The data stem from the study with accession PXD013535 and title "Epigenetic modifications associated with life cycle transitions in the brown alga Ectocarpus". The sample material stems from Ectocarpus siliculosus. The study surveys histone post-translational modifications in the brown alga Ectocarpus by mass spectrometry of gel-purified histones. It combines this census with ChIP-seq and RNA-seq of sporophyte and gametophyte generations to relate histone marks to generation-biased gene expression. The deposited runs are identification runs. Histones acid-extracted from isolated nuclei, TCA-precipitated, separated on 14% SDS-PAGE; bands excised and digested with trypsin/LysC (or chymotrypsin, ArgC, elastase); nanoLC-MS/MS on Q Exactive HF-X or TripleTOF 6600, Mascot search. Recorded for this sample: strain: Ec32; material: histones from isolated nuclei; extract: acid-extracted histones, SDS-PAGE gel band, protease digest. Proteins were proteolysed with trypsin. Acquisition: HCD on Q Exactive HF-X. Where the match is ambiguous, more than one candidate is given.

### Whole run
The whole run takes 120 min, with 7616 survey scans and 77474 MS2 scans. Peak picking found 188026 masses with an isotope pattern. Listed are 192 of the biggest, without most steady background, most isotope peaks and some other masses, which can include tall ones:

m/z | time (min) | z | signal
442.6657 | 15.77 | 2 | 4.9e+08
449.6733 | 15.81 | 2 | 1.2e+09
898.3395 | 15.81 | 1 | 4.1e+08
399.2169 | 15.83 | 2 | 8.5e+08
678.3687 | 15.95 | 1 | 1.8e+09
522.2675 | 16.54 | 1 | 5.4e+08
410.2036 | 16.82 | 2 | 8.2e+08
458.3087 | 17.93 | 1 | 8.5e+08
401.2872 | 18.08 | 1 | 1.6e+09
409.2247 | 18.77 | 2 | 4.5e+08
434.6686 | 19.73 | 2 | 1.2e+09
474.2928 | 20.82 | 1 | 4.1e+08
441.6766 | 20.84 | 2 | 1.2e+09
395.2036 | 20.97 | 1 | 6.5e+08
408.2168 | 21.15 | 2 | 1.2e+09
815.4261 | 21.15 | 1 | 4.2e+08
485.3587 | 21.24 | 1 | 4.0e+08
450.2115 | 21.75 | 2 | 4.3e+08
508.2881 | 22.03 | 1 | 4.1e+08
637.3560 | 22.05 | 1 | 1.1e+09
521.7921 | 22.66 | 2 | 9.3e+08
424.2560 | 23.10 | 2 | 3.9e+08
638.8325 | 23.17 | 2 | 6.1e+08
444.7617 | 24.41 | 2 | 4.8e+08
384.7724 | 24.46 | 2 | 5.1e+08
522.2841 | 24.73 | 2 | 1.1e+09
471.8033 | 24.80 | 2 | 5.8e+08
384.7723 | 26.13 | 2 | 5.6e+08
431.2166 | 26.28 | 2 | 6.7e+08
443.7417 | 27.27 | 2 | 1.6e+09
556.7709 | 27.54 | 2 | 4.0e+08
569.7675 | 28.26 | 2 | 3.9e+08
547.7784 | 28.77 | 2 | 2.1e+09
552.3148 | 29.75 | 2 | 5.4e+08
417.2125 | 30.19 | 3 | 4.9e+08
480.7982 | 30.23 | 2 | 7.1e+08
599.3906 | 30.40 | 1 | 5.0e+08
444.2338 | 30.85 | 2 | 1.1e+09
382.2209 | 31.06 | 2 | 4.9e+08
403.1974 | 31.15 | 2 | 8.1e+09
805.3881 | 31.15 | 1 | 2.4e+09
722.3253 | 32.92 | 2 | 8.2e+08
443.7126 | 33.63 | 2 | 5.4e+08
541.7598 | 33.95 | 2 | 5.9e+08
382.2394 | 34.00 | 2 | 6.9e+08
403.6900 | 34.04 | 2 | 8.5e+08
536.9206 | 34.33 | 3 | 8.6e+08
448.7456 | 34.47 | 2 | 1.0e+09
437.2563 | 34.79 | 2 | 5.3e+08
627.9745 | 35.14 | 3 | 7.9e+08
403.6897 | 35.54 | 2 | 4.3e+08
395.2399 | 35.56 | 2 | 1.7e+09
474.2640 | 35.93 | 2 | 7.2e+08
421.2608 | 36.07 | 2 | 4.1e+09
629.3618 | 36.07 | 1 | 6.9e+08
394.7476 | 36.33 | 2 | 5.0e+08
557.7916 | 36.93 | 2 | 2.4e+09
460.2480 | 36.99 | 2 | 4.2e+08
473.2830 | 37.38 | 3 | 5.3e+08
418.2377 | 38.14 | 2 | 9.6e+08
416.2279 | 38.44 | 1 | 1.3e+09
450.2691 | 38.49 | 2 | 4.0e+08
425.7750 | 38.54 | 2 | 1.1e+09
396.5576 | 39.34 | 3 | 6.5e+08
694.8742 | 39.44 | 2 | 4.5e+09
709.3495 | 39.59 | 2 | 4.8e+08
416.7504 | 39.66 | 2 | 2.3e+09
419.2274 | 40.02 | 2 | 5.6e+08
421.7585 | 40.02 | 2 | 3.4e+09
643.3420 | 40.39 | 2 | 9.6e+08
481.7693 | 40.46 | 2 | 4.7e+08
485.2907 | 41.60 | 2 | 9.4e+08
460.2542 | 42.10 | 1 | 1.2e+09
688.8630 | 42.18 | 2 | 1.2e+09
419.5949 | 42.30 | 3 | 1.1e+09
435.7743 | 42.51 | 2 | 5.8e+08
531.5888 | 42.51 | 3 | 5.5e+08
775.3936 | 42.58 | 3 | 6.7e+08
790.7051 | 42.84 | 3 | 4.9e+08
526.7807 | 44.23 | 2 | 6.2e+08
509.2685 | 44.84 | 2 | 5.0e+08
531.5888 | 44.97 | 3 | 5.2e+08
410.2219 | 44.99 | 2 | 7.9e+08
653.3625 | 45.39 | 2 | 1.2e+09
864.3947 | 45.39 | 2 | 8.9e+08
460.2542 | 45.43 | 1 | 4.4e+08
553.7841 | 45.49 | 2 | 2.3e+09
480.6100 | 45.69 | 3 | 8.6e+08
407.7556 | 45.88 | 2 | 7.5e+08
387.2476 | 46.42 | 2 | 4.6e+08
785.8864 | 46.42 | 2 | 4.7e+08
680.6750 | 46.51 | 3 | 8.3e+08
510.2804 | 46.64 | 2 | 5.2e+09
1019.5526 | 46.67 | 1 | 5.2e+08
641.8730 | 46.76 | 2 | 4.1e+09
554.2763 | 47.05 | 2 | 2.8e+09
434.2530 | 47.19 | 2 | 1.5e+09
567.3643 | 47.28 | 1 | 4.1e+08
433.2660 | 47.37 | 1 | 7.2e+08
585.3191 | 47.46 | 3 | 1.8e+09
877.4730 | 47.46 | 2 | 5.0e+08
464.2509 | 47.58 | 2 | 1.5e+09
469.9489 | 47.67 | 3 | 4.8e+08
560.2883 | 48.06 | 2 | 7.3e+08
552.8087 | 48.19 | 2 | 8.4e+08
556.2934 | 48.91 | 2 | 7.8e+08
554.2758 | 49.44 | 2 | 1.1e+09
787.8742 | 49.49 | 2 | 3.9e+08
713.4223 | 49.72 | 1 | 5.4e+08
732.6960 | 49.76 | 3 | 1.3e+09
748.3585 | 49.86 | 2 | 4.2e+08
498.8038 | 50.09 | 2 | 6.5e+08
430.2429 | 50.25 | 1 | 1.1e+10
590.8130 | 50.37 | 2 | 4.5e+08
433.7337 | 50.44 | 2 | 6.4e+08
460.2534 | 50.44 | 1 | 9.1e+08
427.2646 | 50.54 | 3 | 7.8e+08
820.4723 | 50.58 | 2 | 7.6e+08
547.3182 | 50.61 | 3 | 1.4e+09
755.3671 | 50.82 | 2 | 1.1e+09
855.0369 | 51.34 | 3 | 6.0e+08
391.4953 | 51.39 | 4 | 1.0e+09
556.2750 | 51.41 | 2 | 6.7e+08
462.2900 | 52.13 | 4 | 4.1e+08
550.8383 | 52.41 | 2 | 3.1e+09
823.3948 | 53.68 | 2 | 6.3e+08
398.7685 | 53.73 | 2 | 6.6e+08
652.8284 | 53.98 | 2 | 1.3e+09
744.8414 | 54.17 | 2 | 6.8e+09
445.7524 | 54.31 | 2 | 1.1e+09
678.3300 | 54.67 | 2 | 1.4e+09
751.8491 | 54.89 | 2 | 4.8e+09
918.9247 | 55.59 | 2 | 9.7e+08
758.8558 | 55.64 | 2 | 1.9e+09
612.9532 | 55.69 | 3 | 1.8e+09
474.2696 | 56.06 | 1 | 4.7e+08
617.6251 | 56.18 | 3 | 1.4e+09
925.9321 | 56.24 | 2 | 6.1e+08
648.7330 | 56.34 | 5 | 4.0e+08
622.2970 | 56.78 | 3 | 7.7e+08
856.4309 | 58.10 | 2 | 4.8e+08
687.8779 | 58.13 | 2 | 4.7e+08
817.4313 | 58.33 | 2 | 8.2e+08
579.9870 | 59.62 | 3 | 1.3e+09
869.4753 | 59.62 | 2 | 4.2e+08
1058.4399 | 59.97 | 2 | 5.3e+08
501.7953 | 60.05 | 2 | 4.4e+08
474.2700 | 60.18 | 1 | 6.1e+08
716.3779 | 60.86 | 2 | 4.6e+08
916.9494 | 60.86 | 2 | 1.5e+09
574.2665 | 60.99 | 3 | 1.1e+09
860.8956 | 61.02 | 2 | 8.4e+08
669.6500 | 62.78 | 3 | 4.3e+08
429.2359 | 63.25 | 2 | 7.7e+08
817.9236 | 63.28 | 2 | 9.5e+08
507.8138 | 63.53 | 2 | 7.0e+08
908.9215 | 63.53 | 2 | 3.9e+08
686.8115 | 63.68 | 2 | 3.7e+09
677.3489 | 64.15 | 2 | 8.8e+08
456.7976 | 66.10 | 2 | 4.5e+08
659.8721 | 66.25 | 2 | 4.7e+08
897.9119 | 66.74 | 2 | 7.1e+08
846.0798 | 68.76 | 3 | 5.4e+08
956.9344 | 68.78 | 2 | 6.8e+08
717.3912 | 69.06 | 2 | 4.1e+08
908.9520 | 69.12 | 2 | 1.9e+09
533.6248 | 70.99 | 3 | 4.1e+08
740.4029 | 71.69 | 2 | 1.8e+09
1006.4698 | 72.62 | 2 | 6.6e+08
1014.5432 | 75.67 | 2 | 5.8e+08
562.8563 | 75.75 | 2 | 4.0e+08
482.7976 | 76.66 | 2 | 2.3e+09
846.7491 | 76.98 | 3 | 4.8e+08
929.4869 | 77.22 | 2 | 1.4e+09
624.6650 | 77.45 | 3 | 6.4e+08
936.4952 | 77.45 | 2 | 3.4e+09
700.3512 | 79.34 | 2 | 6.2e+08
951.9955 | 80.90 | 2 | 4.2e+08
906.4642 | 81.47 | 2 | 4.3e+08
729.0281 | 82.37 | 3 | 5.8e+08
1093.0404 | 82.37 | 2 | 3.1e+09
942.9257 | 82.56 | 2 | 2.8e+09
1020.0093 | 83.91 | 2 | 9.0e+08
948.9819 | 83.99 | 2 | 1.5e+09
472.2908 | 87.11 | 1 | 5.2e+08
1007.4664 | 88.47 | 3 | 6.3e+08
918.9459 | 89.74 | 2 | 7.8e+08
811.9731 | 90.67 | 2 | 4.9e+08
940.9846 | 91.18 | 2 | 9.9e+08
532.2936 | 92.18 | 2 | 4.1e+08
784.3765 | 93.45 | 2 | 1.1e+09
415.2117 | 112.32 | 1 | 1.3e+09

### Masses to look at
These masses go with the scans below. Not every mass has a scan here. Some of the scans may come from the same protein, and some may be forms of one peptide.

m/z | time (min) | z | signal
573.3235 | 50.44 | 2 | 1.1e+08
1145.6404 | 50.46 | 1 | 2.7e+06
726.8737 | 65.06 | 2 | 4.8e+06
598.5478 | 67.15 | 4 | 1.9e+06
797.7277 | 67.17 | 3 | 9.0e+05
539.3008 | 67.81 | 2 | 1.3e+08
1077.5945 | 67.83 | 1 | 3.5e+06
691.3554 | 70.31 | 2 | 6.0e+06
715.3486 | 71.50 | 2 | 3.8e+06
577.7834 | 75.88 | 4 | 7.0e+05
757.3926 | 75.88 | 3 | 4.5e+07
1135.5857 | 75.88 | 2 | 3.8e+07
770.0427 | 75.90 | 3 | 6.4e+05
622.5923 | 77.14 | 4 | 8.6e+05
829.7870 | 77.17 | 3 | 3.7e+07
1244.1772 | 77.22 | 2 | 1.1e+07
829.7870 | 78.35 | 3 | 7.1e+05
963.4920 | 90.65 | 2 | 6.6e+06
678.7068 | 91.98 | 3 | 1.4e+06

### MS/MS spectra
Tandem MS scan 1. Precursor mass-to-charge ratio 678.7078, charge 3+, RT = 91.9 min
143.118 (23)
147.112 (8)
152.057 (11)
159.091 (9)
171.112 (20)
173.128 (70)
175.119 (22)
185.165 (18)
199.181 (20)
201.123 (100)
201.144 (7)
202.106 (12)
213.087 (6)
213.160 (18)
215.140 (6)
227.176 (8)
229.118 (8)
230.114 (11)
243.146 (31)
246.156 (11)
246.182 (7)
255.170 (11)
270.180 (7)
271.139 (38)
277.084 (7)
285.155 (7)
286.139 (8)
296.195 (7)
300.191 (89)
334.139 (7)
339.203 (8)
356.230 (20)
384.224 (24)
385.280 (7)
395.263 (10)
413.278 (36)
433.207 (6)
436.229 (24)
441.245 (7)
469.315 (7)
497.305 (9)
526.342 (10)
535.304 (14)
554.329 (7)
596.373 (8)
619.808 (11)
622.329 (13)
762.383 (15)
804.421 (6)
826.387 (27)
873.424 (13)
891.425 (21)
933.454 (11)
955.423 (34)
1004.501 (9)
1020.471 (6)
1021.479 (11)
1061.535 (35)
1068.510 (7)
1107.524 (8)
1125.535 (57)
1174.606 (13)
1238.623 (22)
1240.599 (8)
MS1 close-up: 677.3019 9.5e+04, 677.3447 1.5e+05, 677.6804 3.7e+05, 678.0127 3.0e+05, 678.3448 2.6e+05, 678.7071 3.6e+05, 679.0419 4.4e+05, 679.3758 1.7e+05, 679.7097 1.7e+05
Candidate: SLVLIGGGVIGLEM[+15.9949]GSVW[+3.9949]AR
Reliability: highly likely
Assignments:
| m/z | ion |
|---|---|
| 143.118 | int. IG-CO |
| 159.091 | imm(W) |
| 171.112 | int. IG |
| 173.128 | a2 |
| 175.119 | y1 |
| 185.165 | int. LV-CO |
| 199.181 | int. LI-CO |
| 201.123 | b2 |
| 213.160 | int. LV |
| 227.176 | int. LI |
| 246.156 | y2 |
| 270.180 | int. GVI |
| 271.139 | int. GGGV |
| 277.084 | int. EM[+15.9949] |
| 285.155 | int. IGGG |
| 300.191 | b3 |
| 385.280 | a4 |
| 395.263 | b4-H2O |
| 413.278 | b4 |
| 436.229 | y3 |
| 535.304 | y4 |
| 619.808 | y11++ |
| 622.329 | y5 |
| 762.383 | y7-CH4SO |
| 826.387 | y7 |
| 955.423 | y8 |
| 1061.535 | y10-CH4SO |
| 1068.510 | y9 |
| 1107.524 | y10-H2O |
| 1125.535 | y10 |
| 1238.623 | y11 |

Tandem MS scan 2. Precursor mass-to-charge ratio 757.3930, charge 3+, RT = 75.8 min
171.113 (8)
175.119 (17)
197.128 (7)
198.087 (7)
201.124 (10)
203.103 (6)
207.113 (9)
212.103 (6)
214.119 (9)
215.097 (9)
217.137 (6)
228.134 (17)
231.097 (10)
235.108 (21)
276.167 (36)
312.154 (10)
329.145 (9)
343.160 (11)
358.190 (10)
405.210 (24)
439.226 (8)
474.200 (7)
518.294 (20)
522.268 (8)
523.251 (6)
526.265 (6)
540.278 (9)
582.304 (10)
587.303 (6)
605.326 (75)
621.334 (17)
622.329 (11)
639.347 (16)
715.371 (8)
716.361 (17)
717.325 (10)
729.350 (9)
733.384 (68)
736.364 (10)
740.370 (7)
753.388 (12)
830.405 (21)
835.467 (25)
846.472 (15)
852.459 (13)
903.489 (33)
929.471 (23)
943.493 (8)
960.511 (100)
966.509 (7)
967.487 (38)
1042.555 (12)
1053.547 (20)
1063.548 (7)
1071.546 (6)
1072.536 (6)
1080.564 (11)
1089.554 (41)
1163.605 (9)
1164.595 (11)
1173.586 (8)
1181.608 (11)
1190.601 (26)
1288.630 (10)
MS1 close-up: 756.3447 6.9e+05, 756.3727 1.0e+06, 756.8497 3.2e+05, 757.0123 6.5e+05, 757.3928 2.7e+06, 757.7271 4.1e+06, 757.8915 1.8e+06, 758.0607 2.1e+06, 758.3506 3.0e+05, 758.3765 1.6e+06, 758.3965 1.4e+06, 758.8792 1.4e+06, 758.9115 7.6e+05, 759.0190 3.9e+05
Candidate: LGGPNTVNVDLTEGGLQSLETR
Reliability: almost certain
Assignments:
| m/z | ion |
|---|---|
| 171.113 | b2 |
| 175.119 | y1 |
| 201.124 | int. TV |
| 203.103 | int. TE-CO |
| 212.103 | int. PN |
| 214.119 | int. VN |
| 228.134 | b3 |
| 231.097 | int. TE |
| 276.167 | y2 |
| 329.145 | int. NVD |
| 358.190 | y6-H2O++ |
| 405.210 | y3 |
| 439.226 | b5 |
| 518.294 | y4 |
| 522.268 | b6-H2O |
| 523.251 | b6-NH3 |
| 526.265 | int. PNTVN |
| 540.278 | b6 |
| 605.326 | y5 |
| 621.334 | b7-H2O |
| 639.347 | b7 |
| 715.371 | y6-H2O |
| 716.361 | y6-NH3 |
| 733.384 | y6 |
| 736.364 | b8-NH3 |
| 753.388 | b8 |
| 846.472 | y7 |
| 852.459 | b9 |
| 903.489 | y8 |
| 943.493 | y9-NH3 |
| 960.511 | y9 |
| 967.487 | b10 |
| 1063.548 | b11-NH3 |
| 1071.546 | y10-H2O |
| 1072.536 | y10-NH3 |
| 1080.564 | b11 |
| 1089.554 | y10 |
| 1163.605 | b12-H2O |
| 1164.595 | b12-NH3 |
| 1181.608 | b12 |
| 1190.601 | y11 |
Probably mixed in: INDMLVIEYYSR/2 at m/z 758.38, with b3 343.160, b4 474.200, y5 717.325, y6 830.405, y7 929.471, y8 1042.555, y10 1288.630

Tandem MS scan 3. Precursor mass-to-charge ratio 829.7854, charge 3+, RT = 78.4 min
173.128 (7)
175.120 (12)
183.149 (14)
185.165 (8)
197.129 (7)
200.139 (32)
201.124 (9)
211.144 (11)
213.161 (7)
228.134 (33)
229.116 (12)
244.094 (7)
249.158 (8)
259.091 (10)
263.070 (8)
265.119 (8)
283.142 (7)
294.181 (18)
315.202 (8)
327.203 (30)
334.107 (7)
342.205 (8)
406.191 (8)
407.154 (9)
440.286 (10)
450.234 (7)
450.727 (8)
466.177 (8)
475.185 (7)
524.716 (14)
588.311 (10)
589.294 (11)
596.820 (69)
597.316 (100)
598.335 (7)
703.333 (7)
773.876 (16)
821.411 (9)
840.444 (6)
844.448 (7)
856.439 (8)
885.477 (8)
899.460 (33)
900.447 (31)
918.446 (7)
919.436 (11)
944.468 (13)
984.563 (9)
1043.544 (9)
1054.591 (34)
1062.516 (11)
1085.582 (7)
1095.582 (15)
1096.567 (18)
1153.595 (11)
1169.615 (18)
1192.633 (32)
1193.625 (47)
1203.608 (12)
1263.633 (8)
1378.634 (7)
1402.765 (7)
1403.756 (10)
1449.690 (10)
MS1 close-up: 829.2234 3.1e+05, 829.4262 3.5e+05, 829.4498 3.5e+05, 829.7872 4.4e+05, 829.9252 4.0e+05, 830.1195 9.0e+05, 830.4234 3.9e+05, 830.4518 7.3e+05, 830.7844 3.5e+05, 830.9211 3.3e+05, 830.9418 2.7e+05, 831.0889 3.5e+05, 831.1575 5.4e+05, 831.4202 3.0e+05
Candidate: NIVIATGSEVTPLPPVPVDNAQQK
Reliability: highly likely
Assignments:
| m/z | ion |
|---|---|
| 200.139 | a2 |
| 228.134 | b2 |
| 294.181 | int. PPV |
| 327.203 | b3 |
| 440.286 | b4 |
| 450.234 | y8++ |
| 588.311 | y5 |
| 596.820 | y11++ |
| 703.333 | y6 |
| 885.477 | b9 |
| 899.460 | y8 |
| 1085.582 | b11 |
| 1095.582 | y10 |
| 1192.633 | y11 |
| 1402.765 | y13 |

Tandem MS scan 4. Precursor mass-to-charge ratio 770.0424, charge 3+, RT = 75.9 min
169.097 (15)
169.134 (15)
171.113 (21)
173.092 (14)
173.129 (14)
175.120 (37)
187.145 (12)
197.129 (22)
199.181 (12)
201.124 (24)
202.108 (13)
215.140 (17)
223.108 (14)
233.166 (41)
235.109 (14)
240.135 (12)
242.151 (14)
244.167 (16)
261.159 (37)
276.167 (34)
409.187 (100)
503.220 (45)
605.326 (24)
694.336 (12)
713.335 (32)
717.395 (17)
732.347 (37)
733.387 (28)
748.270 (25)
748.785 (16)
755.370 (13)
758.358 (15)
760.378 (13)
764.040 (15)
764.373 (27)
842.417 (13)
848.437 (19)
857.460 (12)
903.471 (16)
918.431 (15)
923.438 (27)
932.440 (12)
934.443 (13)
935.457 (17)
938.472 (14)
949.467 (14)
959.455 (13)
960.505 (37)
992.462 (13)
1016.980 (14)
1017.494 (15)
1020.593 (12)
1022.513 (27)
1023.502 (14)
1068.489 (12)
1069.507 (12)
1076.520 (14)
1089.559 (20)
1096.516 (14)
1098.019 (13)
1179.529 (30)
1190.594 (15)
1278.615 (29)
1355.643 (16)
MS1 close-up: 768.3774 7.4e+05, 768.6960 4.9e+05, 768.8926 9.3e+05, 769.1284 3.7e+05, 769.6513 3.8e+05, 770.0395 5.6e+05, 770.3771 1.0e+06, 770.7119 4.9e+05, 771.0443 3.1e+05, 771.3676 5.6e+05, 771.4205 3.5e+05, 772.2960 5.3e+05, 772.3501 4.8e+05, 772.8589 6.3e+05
Relative to scan 2, the neutral mass is about 37.95 Da heavier. Recurring here: that scan's y1, y2, y5, y6, y8, y9, y10 and y11.
Candidate: LGGPNTVNVDLTEGGLQSLETR, carrying a calcium ion in place of two protons (+37.947 Da) at an undetermined site
Reliability: highly likely
Assignments:
| m/z | ion |
|---|---|
| 171.113 | b2 |
| 175.120 | y1 |
| 276.167 | y2 |
| 605.326 | y5 |
| 694.336 | y19+++ |
| 732.347 | y21+++ |
| 733.387 | y6 |
| 764.040 | p-H2O+++ |
| 764.373 | p-NH3+++ |
| 903.471 | y8 |
| 935.457 | y17++ |
| 960.505 | y9 |
| 992.462 | y18++ |
| 1069.507 | y20++ |
| 1089.559 | y10 |
| 1098.019 | y21++ |
| 1190.594 | y11 |

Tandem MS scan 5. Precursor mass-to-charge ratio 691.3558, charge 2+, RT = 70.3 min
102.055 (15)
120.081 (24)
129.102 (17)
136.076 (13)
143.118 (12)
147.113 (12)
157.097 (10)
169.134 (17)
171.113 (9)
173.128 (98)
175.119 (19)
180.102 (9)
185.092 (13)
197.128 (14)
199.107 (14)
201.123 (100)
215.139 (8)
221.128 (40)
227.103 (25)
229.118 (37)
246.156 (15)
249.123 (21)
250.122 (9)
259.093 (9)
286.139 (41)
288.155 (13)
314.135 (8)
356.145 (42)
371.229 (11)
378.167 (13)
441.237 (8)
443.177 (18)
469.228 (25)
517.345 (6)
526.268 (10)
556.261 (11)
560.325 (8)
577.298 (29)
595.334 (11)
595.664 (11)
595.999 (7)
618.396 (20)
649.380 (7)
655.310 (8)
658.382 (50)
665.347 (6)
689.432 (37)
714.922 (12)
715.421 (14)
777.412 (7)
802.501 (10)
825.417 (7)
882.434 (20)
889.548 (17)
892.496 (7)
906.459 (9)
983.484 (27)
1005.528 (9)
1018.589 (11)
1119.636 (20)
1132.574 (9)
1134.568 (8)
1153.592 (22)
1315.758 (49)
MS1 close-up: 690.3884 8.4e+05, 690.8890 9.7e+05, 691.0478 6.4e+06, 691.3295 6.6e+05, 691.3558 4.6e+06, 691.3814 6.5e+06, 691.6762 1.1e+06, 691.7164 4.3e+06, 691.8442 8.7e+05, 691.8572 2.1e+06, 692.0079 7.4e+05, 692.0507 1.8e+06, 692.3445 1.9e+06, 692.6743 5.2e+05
Candidate: VEGLTGGIEYLCK
Reliability: almost certain
Assignments:
| m/z | ion |
|---|---|
| 102.055 | imm(E) |
| 129.102 | y1-H2O |
| 136.076 | imm(Y) |
| 147.113 | y1 |
| 201.123 | a2 |
| 229.118 | b2 |
| 250.122 | y2 |
| 286.139 | b3 |
| 526.268 | y4 |
| 577.298 | y11++ |
| 655.310 | y5 |
| 825.417 | y7 |
| 882.434 | y8 |
| 983.484 | y9 |
| 1153.592 | y11 |

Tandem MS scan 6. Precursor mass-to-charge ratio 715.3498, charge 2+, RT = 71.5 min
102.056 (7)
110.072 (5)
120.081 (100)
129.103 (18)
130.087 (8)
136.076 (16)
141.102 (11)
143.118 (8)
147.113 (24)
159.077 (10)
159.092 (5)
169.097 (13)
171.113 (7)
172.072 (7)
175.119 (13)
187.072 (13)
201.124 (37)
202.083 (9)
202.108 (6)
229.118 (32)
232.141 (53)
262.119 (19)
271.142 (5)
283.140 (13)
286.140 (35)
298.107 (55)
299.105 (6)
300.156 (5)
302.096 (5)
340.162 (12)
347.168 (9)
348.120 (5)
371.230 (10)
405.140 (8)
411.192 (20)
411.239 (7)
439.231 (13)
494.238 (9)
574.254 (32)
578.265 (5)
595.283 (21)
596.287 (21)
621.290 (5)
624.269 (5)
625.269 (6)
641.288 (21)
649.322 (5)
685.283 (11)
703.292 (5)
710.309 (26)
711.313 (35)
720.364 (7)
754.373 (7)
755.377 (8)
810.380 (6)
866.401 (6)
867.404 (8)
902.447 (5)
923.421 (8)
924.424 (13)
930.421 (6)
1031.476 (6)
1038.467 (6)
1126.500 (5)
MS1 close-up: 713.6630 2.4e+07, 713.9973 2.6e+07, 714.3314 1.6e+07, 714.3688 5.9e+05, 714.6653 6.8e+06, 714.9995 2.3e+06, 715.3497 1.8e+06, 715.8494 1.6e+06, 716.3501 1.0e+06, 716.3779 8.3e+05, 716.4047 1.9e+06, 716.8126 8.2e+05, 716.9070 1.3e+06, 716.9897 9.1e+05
Against scan 5, this peptide measures about 47.99 Da heavier. Shared peaks include scan 5's b2, b3 and y1. Moved by the same mass: scan 5's y2 to 298.107, y4 to 574.254, y5 to 703.292, y8 to 930.421, y9 to 1031.476.
Candidate: VEGLTGGIEYLC[+47.9847]K
Reliability: highly likely
Assignments:
| m/z | ion |
|---|---|
| 102.056 | imm(E) |
| 129.103 | y1-H2O |
| 130.087 | y1-NH3 |
| 136.076 | imm(Y) |
| 147.113 | y1 |
| 201.124 | a2 |
| 229.118 | b2 |
| 286.140 | b3 |
| 298.107 | y2 |
| 300.156 | int. EGL |
| 411.192 | y3 |
| 574.254 | y4 |
| 685.283 | y5-H2O |
| 703.292 | y5 |
| 930.421 | y8 |
| 1031.476 | y9 |

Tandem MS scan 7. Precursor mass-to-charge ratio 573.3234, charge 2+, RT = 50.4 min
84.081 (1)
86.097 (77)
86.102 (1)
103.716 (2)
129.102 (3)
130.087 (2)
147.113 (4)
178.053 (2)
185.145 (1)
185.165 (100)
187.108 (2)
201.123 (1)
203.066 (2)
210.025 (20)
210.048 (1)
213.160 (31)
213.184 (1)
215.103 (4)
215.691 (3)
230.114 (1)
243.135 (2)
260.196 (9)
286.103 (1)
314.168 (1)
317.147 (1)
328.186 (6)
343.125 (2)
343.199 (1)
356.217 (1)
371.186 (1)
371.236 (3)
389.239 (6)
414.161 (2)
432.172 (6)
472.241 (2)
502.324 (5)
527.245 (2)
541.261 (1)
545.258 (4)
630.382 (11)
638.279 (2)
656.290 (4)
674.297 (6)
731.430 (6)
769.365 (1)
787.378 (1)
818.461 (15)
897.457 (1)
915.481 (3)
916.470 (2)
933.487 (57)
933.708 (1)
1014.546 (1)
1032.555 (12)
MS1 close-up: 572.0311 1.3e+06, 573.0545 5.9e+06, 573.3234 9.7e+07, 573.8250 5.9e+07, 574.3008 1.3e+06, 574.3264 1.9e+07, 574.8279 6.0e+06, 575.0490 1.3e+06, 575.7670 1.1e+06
Candidate: IVDSTGALELK
Reliability: almost certain
Assignments:
| m/z | ion |
|---|---|
| 84.081 | imm(K-NH3) |
| 86.097 | imm(L/I) |
| 129.102 | y1-H2O |
| 130.087 | y1-NH3 |
| 147.113 | y1 |
| 185.165 | a2 |
| 187.108 | int. VD-CO |
| 203.066 | int. DS |
| 213.160 | b2 |
| 215.103 | int. VD |
| 230.114 | int. TGA |
| 243.135 | int. LE |
| 260.196 | y2 |
| 314.168 | int. ALE |
| 317.147 | int. STGA |
| 328.186 | b3 |
| 343.199 | int. TGAL |
| 356.217 | int. LEL |
| 389.239 | y3 |
| 502.324 | y4 |
| 630.382 | y6 |
| 731.430 | y7 |
| 818.461 | y8 |
| 915.481 | y9-H2O |
| 916.470 | y9-NH3 |
| 933.487 | y9 |
| 1014.546 | y10-H2O |
| 1032.555 | y10 |

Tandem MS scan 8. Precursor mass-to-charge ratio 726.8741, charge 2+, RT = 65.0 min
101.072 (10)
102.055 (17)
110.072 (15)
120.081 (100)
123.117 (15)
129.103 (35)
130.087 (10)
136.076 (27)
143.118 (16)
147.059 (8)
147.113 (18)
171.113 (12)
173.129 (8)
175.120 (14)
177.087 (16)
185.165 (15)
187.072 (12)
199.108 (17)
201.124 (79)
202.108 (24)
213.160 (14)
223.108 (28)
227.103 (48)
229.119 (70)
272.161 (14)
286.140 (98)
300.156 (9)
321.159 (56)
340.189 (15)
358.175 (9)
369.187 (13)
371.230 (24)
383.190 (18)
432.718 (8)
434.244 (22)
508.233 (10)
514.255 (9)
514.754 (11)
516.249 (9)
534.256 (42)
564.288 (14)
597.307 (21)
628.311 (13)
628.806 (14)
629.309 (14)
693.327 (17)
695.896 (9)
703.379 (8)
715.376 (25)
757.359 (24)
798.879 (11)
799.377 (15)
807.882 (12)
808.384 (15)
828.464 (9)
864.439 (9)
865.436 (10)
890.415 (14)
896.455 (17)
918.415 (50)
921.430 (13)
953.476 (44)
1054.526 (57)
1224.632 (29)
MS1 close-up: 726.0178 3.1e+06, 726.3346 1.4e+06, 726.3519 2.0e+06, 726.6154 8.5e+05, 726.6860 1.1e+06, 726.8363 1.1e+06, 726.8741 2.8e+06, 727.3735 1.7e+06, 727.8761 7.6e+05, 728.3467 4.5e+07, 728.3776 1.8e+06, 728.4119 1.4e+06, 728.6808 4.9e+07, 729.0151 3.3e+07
Against scan 5, this peptide measures about 71.04 Da heavier. Recurring here: scan 5's b2, b3 and y1. Moved by the same mass: that scan's y2 to 321.159, y4 to 597.307, y7 to 896.455, y8 to 953.476, y9 to 1054.526.
Candidate: VEGLTGGIEYLC[+71.0371]K
Reliability: highly likely
Assignments:
| m/z | ion |
|---|---|
| 102.055 | imm(E) |
| 129.103 | y1-H2O |
| 130.087 | y1-NH3 |
| 136.076 | imm(Y) |
| 147.113 | y1 |
| 201.124 | a2 |
| 229.119 | b2 |
| 272.161 | int. GLT |
| 286.140 | b3 |
| 300.156 | int. EGL |
| 321.159 | y2 |
| 434.244 | y3 |
| 597.307 | y4 |
| 896.455 | y7 |
| 953.476 | y8 |
| 1054.526 | y9 |
| 1224.632 | y11 |

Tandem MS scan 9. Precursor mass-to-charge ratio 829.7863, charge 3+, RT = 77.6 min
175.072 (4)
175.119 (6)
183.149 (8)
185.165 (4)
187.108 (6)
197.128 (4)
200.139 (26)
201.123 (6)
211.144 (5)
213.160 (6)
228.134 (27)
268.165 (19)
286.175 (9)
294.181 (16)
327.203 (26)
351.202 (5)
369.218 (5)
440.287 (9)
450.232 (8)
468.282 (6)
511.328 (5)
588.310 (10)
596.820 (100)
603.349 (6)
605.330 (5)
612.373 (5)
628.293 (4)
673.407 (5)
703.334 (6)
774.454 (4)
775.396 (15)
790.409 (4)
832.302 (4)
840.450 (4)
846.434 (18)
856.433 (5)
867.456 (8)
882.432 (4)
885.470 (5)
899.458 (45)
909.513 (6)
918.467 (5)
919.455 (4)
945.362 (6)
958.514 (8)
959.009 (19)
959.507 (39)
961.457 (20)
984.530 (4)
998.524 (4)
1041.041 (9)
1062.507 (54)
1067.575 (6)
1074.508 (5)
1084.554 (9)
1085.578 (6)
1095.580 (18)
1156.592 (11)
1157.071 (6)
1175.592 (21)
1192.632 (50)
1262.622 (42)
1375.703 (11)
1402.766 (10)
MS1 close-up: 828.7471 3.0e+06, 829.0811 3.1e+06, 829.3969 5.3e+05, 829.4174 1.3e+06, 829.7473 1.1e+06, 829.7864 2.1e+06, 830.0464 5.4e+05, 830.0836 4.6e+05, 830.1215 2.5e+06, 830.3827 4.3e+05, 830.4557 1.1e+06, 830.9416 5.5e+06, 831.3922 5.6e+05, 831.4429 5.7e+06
Same precursor as scan 3. Shared peaks include scan 3's y5, y6, y8, y8++, y10, y11, y11++ and y13.
Candidate: NIVIATGSEVTPLPPVPVDNAQQK
Reliability: almost certain
Assignments:
| m/z | ion |
|---|---|
| 183.149 | int. PL-CO |
| 185.165 | int. IV-CO |
| 197.128 | int. PV |
| 200.139 | a2 |
| 201.123 | int. VT |
| 211.144 | int. PL |
| 213.160 | int. IV |
| 228.134 | b2 |
| 268.165 | int. IAT-H2O |
| 286.175 | int. IAT |
| 294.181 | int. PPV |
| 327.203 | b3 |
| 440.287 | b4 |
| 450.232 | y8++ |
| 511.328 | b5 |
| 588.310 | y5 |
| 596.820 | y11++ |
| 605.330 | int. PPVPVD |
| 612.373 | b6 |
| 703.334 | y6 |
| 867.456 | b9-H2O |
| 882.432 | y8-NH3 |
| 885.470 | b9 |
| 899.458 | y8 |
| 984.530 | b10 |
| 998.524 | y9 |
| 1067.575 | b11-H2O |
| 1085.578 | b11 |
| 1095.580 | y10 |
| 1175.592 | y11-NH3 |
| 1192.632 | y11 |
| 1402.766 | y13 |

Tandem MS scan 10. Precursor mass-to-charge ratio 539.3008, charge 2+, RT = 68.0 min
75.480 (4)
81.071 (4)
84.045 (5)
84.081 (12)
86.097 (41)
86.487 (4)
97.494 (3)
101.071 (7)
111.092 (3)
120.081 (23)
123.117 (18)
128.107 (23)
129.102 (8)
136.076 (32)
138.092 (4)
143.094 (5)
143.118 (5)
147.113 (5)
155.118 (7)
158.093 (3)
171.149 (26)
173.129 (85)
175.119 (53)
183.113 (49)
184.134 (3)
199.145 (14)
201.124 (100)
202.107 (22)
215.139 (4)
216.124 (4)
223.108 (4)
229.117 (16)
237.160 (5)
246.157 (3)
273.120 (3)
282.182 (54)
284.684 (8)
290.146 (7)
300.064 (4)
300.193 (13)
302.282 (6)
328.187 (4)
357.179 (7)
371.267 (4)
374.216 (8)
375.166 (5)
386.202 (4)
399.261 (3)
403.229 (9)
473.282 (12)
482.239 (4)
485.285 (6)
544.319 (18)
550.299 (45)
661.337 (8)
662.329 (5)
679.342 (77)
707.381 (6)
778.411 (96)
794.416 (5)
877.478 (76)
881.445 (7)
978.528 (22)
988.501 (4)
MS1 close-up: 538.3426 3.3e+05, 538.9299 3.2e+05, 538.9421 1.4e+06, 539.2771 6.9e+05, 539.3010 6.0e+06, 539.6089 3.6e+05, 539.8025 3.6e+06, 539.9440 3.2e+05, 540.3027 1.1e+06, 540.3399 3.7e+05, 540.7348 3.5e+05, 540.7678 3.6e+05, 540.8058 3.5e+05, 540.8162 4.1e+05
Candidate: VTVVEFLDR
Reliability: almost certain
Assignments:
| m/z | ion |
|---|---|
| 84.045 | imm(E-H2O) |
| 86.097 | imm(L/I) |
| 120.081 | imm(F) |
| 158.093 | y1-NH3 |
| 171.149 | int. VV-CO |
| 173.129 | a2 |
| 175.119 | y1 |
| 183.113 | b2-H2O |
| 199.145 | int. VV |
| 201.124 | b2 |
| 229.117 | int. VE |
| 273.120 | y2-NH3 |
| 282.182 | b3-H2O |
| 290.146 | y2 |
| 300.193 | b3 |
| 328.187 | int. VVE |
| 371.267 | a4 |
| 386.202 | y3-NH3 |
| 399.261 | b4 |
| 403.229 | y3 |
| 550.299 | y4 |
| 661.337 | y5-H2O |
| 679.342 | y5 |
| 778.411 | y6 |
| 877.478 | y7 |
| 978.528 | y8 |

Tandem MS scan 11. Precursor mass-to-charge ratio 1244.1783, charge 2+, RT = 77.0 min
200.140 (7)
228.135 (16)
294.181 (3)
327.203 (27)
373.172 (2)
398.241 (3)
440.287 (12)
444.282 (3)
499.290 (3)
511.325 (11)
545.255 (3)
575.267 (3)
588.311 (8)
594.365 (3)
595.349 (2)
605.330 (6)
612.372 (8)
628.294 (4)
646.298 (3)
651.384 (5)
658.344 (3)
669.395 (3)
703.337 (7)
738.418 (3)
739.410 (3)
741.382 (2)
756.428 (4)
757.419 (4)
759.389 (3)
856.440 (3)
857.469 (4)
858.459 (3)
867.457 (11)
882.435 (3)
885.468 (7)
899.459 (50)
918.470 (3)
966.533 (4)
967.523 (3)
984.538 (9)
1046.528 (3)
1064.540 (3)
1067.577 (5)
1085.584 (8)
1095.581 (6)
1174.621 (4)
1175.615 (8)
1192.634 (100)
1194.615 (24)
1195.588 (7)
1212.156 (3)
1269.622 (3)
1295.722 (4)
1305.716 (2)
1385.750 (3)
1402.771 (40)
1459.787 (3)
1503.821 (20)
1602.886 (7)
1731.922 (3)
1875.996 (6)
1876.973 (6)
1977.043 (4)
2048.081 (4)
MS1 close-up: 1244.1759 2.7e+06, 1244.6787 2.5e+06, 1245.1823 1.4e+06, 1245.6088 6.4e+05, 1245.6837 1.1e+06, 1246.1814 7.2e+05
The same neutral mass as scan 9, at another charge. The peaks in common include that scan's b10, b11, y5, y6, y8, y10, y11 and y13.
Candidate: NIVIATGSEVTPLPPVPVDNAQQK
Reliability: almost certain
Assignments:
| m/z | ion |
|---|---|
| 200.140 | a2 |
| 228.135 | b2 |
| 294.181 | int. PPV |
| 327.203 | b3 |
| 373.172 | int. GSEV |
| 440.287 | b4 |
| 511.325 | b5 |
| 588.311 | y5 |
| 594.365 | b6-H2O |
| 595.349 | b6-NH3 |
| 605.330 | int. PPVPVD |
| 612.372 | b6 |
| 651.384 | b7-H2O |
| 669.395 | b7 |
| 703.337 | y6 |
| 738.418 | b8-H2O |
| 756.428 | b8 |
| 857.469 | y16-H2O++ |
| 867.457 | b9-H2O |
| 882.435 | y8-NH3 |
| 885.468 | b9 |
| 899.459 | y8 |
| 966.533 | b10-H2O |
| 984.538 | b10 |
| 1067.577 | b11-H2O |
| 1085.584 | b11 |
| 1095.581 | y10 |
| 1174.621 | y11-H2O |
| 1175.615 | y11-NH3 |
| 1192.634 | y11 |
| 1295.722 | b13 |
| 1305.716 | y12 |
| 1385.750 | y13-NH3 |
| 1402.771 | y13 |
| 1503.821 | y14 |
| 1602.886 | y15 |
| 1731.922 | y16 |
| 1875.996 | y18 |
| 1977.043 | y19 |
| 2048.081 | y20 |

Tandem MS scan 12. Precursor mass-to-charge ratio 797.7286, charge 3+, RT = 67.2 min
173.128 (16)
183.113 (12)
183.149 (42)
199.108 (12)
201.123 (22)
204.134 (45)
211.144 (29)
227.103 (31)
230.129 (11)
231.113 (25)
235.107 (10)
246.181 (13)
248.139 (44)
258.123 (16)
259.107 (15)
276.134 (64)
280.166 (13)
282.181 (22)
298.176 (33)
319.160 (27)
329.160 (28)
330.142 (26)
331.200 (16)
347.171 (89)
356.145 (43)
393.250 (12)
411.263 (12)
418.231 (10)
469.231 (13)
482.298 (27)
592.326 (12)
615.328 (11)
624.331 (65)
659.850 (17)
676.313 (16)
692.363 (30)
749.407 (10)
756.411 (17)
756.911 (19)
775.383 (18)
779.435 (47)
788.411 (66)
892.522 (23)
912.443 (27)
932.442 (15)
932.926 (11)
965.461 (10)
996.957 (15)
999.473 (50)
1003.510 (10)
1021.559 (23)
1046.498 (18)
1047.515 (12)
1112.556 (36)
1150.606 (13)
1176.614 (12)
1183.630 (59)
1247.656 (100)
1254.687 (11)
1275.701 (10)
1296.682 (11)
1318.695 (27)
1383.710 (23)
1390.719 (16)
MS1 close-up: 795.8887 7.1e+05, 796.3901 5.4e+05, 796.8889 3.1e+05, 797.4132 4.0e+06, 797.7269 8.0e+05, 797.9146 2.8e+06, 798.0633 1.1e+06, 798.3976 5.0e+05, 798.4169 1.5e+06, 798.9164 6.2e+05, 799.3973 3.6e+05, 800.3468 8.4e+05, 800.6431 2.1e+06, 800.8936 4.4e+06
Candidate: VTVVEFLDRVC[+57.0215]PSM[+15.9949]DHEITK
Reliability: highly likely
Assignments:
| m/z | ion |
|---|---|
| 173.128 | a2 |
| 183.113 | b2-H2O |
| 201.123 | b2 |
| 282.181 | b3-H2O |
| 659.850 | b11++ |
| 912.443 | y8-CH4SO |
| 932.442 | y15++ |
| 996.957 | y16++ |
| 1046.498 | y17++ |
| 1318.695 | b11 |
Probably mixed in: QFAPEEISSM[+15.9949]VLVK/2 at m/z 797.41, with y2 246.181, b2 276.134, b3 347.171, y7 779.435, y8 892.522, y9 1021.559, y10 1150.606, y11 1247.656

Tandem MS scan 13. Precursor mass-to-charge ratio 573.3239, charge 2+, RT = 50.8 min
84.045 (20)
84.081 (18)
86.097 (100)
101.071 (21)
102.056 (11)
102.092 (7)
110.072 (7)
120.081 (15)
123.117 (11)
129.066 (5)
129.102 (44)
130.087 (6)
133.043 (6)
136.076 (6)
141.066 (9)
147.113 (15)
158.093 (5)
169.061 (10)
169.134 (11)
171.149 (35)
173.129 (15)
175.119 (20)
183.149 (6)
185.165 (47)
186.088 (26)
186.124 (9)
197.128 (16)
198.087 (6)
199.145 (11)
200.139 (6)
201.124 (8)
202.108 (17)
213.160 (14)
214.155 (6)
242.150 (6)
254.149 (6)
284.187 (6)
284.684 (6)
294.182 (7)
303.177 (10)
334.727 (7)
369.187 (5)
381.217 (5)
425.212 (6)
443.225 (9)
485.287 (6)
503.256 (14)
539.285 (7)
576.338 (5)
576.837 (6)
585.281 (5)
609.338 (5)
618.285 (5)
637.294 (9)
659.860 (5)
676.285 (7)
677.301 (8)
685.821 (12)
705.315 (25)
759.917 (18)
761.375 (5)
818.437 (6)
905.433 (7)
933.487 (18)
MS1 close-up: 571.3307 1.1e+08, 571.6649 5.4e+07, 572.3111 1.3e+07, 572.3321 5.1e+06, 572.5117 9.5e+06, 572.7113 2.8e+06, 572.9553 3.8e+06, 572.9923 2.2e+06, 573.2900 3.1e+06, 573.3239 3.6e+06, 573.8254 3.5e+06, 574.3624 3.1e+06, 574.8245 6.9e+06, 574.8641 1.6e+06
Same precursor as scan 7 and at about the same time. Shared peaks include that scan's b2, y1 and y9.
Candidate: IVDSTGALELK
Reliability: about even
Assignments:
| m/z | ion |
|---|---|
| 84.045 | imm(E-H2O) |
| 84.081 | imm(K-NH3) |
| 86.097 | imm(L/I) |
| 102.056 | imm(E) |
| 129.102 | y1-H2O |
| 130.087 | y1-NH3 |
| 147.113 | y1 |
| 185.165 | a2 |
| 213.160 | b2 |
| 485.287 | y4-NH3 |
| 933.487 | y9 |
Probably mixed in: QISNLQQSISDAEQR/3 at m/z 572.96, with y1 175.119, b2 242.150, y2 303.177, b4 443.225, y4 503.256, y5 618.285, y6 705.315, y8 905.433

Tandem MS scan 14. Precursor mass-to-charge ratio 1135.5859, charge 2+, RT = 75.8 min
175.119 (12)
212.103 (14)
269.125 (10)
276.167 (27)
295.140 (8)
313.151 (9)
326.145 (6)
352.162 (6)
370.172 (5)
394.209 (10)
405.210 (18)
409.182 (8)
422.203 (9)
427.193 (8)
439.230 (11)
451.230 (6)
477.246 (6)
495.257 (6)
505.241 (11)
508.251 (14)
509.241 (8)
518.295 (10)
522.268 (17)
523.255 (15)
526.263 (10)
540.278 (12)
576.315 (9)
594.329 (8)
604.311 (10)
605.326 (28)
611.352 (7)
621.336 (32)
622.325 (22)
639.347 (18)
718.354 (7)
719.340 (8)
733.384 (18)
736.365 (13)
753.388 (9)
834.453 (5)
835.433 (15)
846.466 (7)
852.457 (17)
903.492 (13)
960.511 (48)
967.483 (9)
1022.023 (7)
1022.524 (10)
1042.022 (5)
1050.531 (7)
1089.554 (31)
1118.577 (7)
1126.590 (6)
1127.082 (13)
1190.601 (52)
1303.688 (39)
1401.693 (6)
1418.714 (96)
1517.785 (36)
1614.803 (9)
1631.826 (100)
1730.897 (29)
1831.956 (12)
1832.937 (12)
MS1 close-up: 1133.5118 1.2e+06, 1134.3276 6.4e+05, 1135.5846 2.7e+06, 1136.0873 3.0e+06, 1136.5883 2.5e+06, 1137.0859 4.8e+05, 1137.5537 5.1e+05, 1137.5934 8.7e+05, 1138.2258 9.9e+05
The same neutral mass as scan 2, at another charge and at about the same time. The peaks in common include that scan's y4, y5, y6, y7, y8, y9, y10 and y11.
Candidate: LGGPNTVNVDLTEGGLQSLETR
Reliability: almost certain
Assignments:
| m/z | ion |
|---|---|
| 175.119 | y1 |
| 212.103 | int. PN |
| 269.125 | int. GPN |
| 276.167 | y2 |
| 295.140 | int. PNT-H2O |
| 313.151 | int. PNT |
| 326.145 | int. GGPN |
| 370.172 | int. GPNT |
| 405.210 | y3 |
| 422.203 | b5-NH3 |
| 439.230 | b5 |
| 518.295 | y4 |
| 522.268 | b6-H2O |
| 523.255 | b6-NH3 |
| 526.263 | int. PNTVN |
| 540.278 | b6 |
| 605.326 | y5 |
| 611.352 | a7 |
| 621.336 | b7-H2O |
| 622.325 | b7-NH3 |
| 639.347 | b7 |
| 733.384 | y6 |
| 736.365 | b8-NH3 |
| 753.388 | b8 |
| 834.453 | b9-H2O |
| 835.433 | b9-NH3 |
| 846.466 | y7 |
| 852.457 | b9 |
| 903.492 | y8 |
| 960.511 | y9 |
| 967.483 | b10 |
| 1022.023 | y19++ |
| 1022.524 | y19++ isotope |
| 1042.022 | y20-NH3++ |
| 1050.531 | y20++ |
| 1089.554 | y10 |
| 1126.590 | p-H2O++ |
| 1127.082 | p-NH3++ |
| 1190.601 | y11 |
| 1303.688 | y12 |
| 1401.693 | y13-NH3 |
| 1418.714 | y13 |
| 1517.785 | y14 |
| 1614.803 | y15-NH3 |
| 1631.826 | y15 |
| 1730.897 | y16 |
| 1831.956 | y17 |

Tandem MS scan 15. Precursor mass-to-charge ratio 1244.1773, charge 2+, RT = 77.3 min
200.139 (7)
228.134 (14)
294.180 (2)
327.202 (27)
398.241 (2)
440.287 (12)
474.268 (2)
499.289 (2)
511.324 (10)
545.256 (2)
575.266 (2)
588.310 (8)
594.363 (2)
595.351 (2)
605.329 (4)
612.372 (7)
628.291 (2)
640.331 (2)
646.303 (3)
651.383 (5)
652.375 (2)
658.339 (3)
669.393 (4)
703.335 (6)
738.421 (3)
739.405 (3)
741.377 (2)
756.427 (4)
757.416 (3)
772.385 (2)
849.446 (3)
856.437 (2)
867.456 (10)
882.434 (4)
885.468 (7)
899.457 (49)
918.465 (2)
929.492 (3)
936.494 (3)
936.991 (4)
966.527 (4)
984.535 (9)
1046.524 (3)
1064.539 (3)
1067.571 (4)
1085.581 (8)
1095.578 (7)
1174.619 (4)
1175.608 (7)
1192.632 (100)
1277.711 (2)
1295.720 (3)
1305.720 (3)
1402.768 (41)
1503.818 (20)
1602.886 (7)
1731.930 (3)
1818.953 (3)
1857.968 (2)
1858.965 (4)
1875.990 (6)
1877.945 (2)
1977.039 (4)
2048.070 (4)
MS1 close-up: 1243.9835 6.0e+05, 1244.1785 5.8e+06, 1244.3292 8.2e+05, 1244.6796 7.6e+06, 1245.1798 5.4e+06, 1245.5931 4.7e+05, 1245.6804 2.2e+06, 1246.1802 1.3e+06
Same precursor as scan 11 and at about the same time. The peaks in common include that scan's y12, y13, y14, y15, y16, y18, y19 and y20.
Candidate: NIVIATGSEVTPLPPVPVDNAQQK
Reliability: almost certain
Assignments:
| m/z | ion |
|---|---|
| 200.139 | a2 |
| 228.134 | b2 |
| 294.180 | int. PPV |
| 327.202 | b3 |
| 440.287 | b4 |
| 474.268 | y4 |
| 511.324 | b5 |
| 588.310 | y5 |
| 594.363 | b6-H2O |
| 595.351 | b6-NH3 |
| 605.329 | int. PPVPVD |
| 612.372 | b6 |
| 651.383 | b7-H2O |
| 669.393 | b7 |
| 703.335 | y6 |
| 738.421 | b8-H2O |
| 739.405 | b8-NH3 |
| 756.427 | b8 |
| 867.456 | b9-H2O |
| 882.434 | y8-NH3 |
| 885.468 | b9 |
| 899.457 | y8 |
| 929.492 | y18-H2O++ |
| 966.527 | b10-H2O |
| 984.535 | b10 |
| 1067.571 | b11-H2O |
| 1085.581 | b11 |
| 1095.578 | y10 |
| 1174.619 | y11-H2O |
| 1175.608 | y11-NH3 |
| 1192.632 | y11 |
| 1277.711 | b13-H2O |
| 1295.720 | b13 |
| 1305.720 | y12 |
| 1402.768 | y13 |
| 1503.818 | y14 |
| 1602.886 | y15 |
| 1731.930 | y16 |
| 1818.953 | y17 |
| 1857.968 | y18-H2O |
| 1858.965 | y18-NH3 |
| 1875.990 | y18 |
| 1977.039 | y19 |
| 2048.070 | y20 |

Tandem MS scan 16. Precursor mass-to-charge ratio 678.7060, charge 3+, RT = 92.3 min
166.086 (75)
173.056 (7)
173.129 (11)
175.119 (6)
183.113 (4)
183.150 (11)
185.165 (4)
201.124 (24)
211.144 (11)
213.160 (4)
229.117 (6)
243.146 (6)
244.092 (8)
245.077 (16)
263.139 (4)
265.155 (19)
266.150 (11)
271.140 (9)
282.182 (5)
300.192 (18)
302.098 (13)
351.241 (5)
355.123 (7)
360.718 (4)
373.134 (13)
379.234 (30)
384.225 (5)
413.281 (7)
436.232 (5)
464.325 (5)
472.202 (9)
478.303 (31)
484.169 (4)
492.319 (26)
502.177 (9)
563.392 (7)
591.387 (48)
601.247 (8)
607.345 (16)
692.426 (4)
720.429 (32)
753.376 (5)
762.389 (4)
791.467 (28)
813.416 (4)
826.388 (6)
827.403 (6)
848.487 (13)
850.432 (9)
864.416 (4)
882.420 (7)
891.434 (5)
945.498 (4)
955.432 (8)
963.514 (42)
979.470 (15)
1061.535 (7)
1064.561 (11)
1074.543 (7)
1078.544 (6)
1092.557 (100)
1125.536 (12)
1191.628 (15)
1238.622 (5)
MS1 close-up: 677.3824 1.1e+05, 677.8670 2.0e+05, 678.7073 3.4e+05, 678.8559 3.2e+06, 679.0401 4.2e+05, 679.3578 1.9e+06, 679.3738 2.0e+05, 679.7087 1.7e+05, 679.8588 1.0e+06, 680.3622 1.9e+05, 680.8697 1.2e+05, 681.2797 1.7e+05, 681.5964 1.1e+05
Candidate: SLVLIGGGVIGLEM[+15.9949]GSVW[+3.9949]AR
Reliability: about even
Assignments:
| m/z | ion |
|---|---|
| 173.129 | a2 |
| 175.119 | y1 |
| 183.113 | b2-H2O |
| 201.124 | b2 |
| 282.182 | b3-H2O |
| 300.192 | b3 |
| 436.232 | y3 |
| 762.389 | y7-CH4SO |
| 826.388 | y7 |
| 891.434 | y8-CH4SO |
| 955.432 | y8 |
| 1061.535 | y10-CH4SO |
| 1125.536 | y10 |
| 1238.622 | y11 |

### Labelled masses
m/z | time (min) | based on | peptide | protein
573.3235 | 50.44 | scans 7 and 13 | IVDSTGALELK | GCSL
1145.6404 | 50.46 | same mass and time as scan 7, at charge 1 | IVDSTGALELK | GCSL
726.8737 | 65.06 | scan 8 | VEGLTGGIEYLC[+71.0371]K | GCSL
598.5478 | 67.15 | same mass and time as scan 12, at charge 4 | VTVVEFLDRVC[+57.0215]PSM[+15.9949]DHEITK | GCSL
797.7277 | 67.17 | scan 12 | VTVVEFLDRVC[+57.0215]PSM[+15.9949]DHEITK | GCSL
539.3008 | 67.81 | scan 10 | VTVVEFLDR | GCSL
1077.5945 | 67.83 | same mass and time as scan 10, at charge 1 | VTVVEFLDR | GCSL
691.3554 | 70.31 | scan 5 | VEGLTGGIEYLCK | GCSL
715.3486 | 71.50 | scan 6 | VEGLTGGIEYLC[+47.9847]K | GCSL
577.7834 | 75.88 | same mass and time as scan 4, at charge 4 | LGGPNTVNVDLTEGGLQSLETR, carrying a calcium ion in place of two protons (+37.947 Da) at an undetermined site | GCSL
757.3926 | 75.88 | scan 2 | LGGPNTVNVDLTEGGLQSLETR | GCSL
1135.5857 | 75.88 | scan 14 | LGGPNTVNVDLTEGGLQSLETR | GCSL
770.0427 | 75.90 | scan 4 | LGGPNTVNVDLTEGGLQSLETR, carrying a calcium ion in place of two protons (+37.947 Da) at an undetermined site | GCSL
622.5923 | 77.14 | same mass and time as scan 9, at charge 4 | NIVIATGSEVTPLPPVPVDNAQQK | GCSL
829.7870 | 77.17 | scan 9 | NIVIATGSEVTPLPPVPVDNAQQK | GCSL
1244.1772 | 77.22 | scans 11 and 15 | NIVIATGSEVTPLPPVPVDNAQQK | GCSL
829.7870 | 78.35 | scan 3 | NIVIATGSEVTPLPPVPVDNAQQK | GCSL
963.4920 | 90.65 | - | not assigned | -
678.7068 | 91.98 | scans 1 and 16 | SLVLIGGGVIGLEM[+15.9949]GSVW[+3.9949]AR | GCSL

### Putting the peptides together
- Scans 1, 2, 3, 4, 5, 6, 7, 8, 9, 10, 11, 12, 14 and 15: 7 peptides of Dihydrolipoyl dehydrogenase (GCSL, D8LBF4). These scans cover residues 125-137, 150-206, 211-230 and 235-254 of its 502 residues. Scans 13 and 16 may belong here too.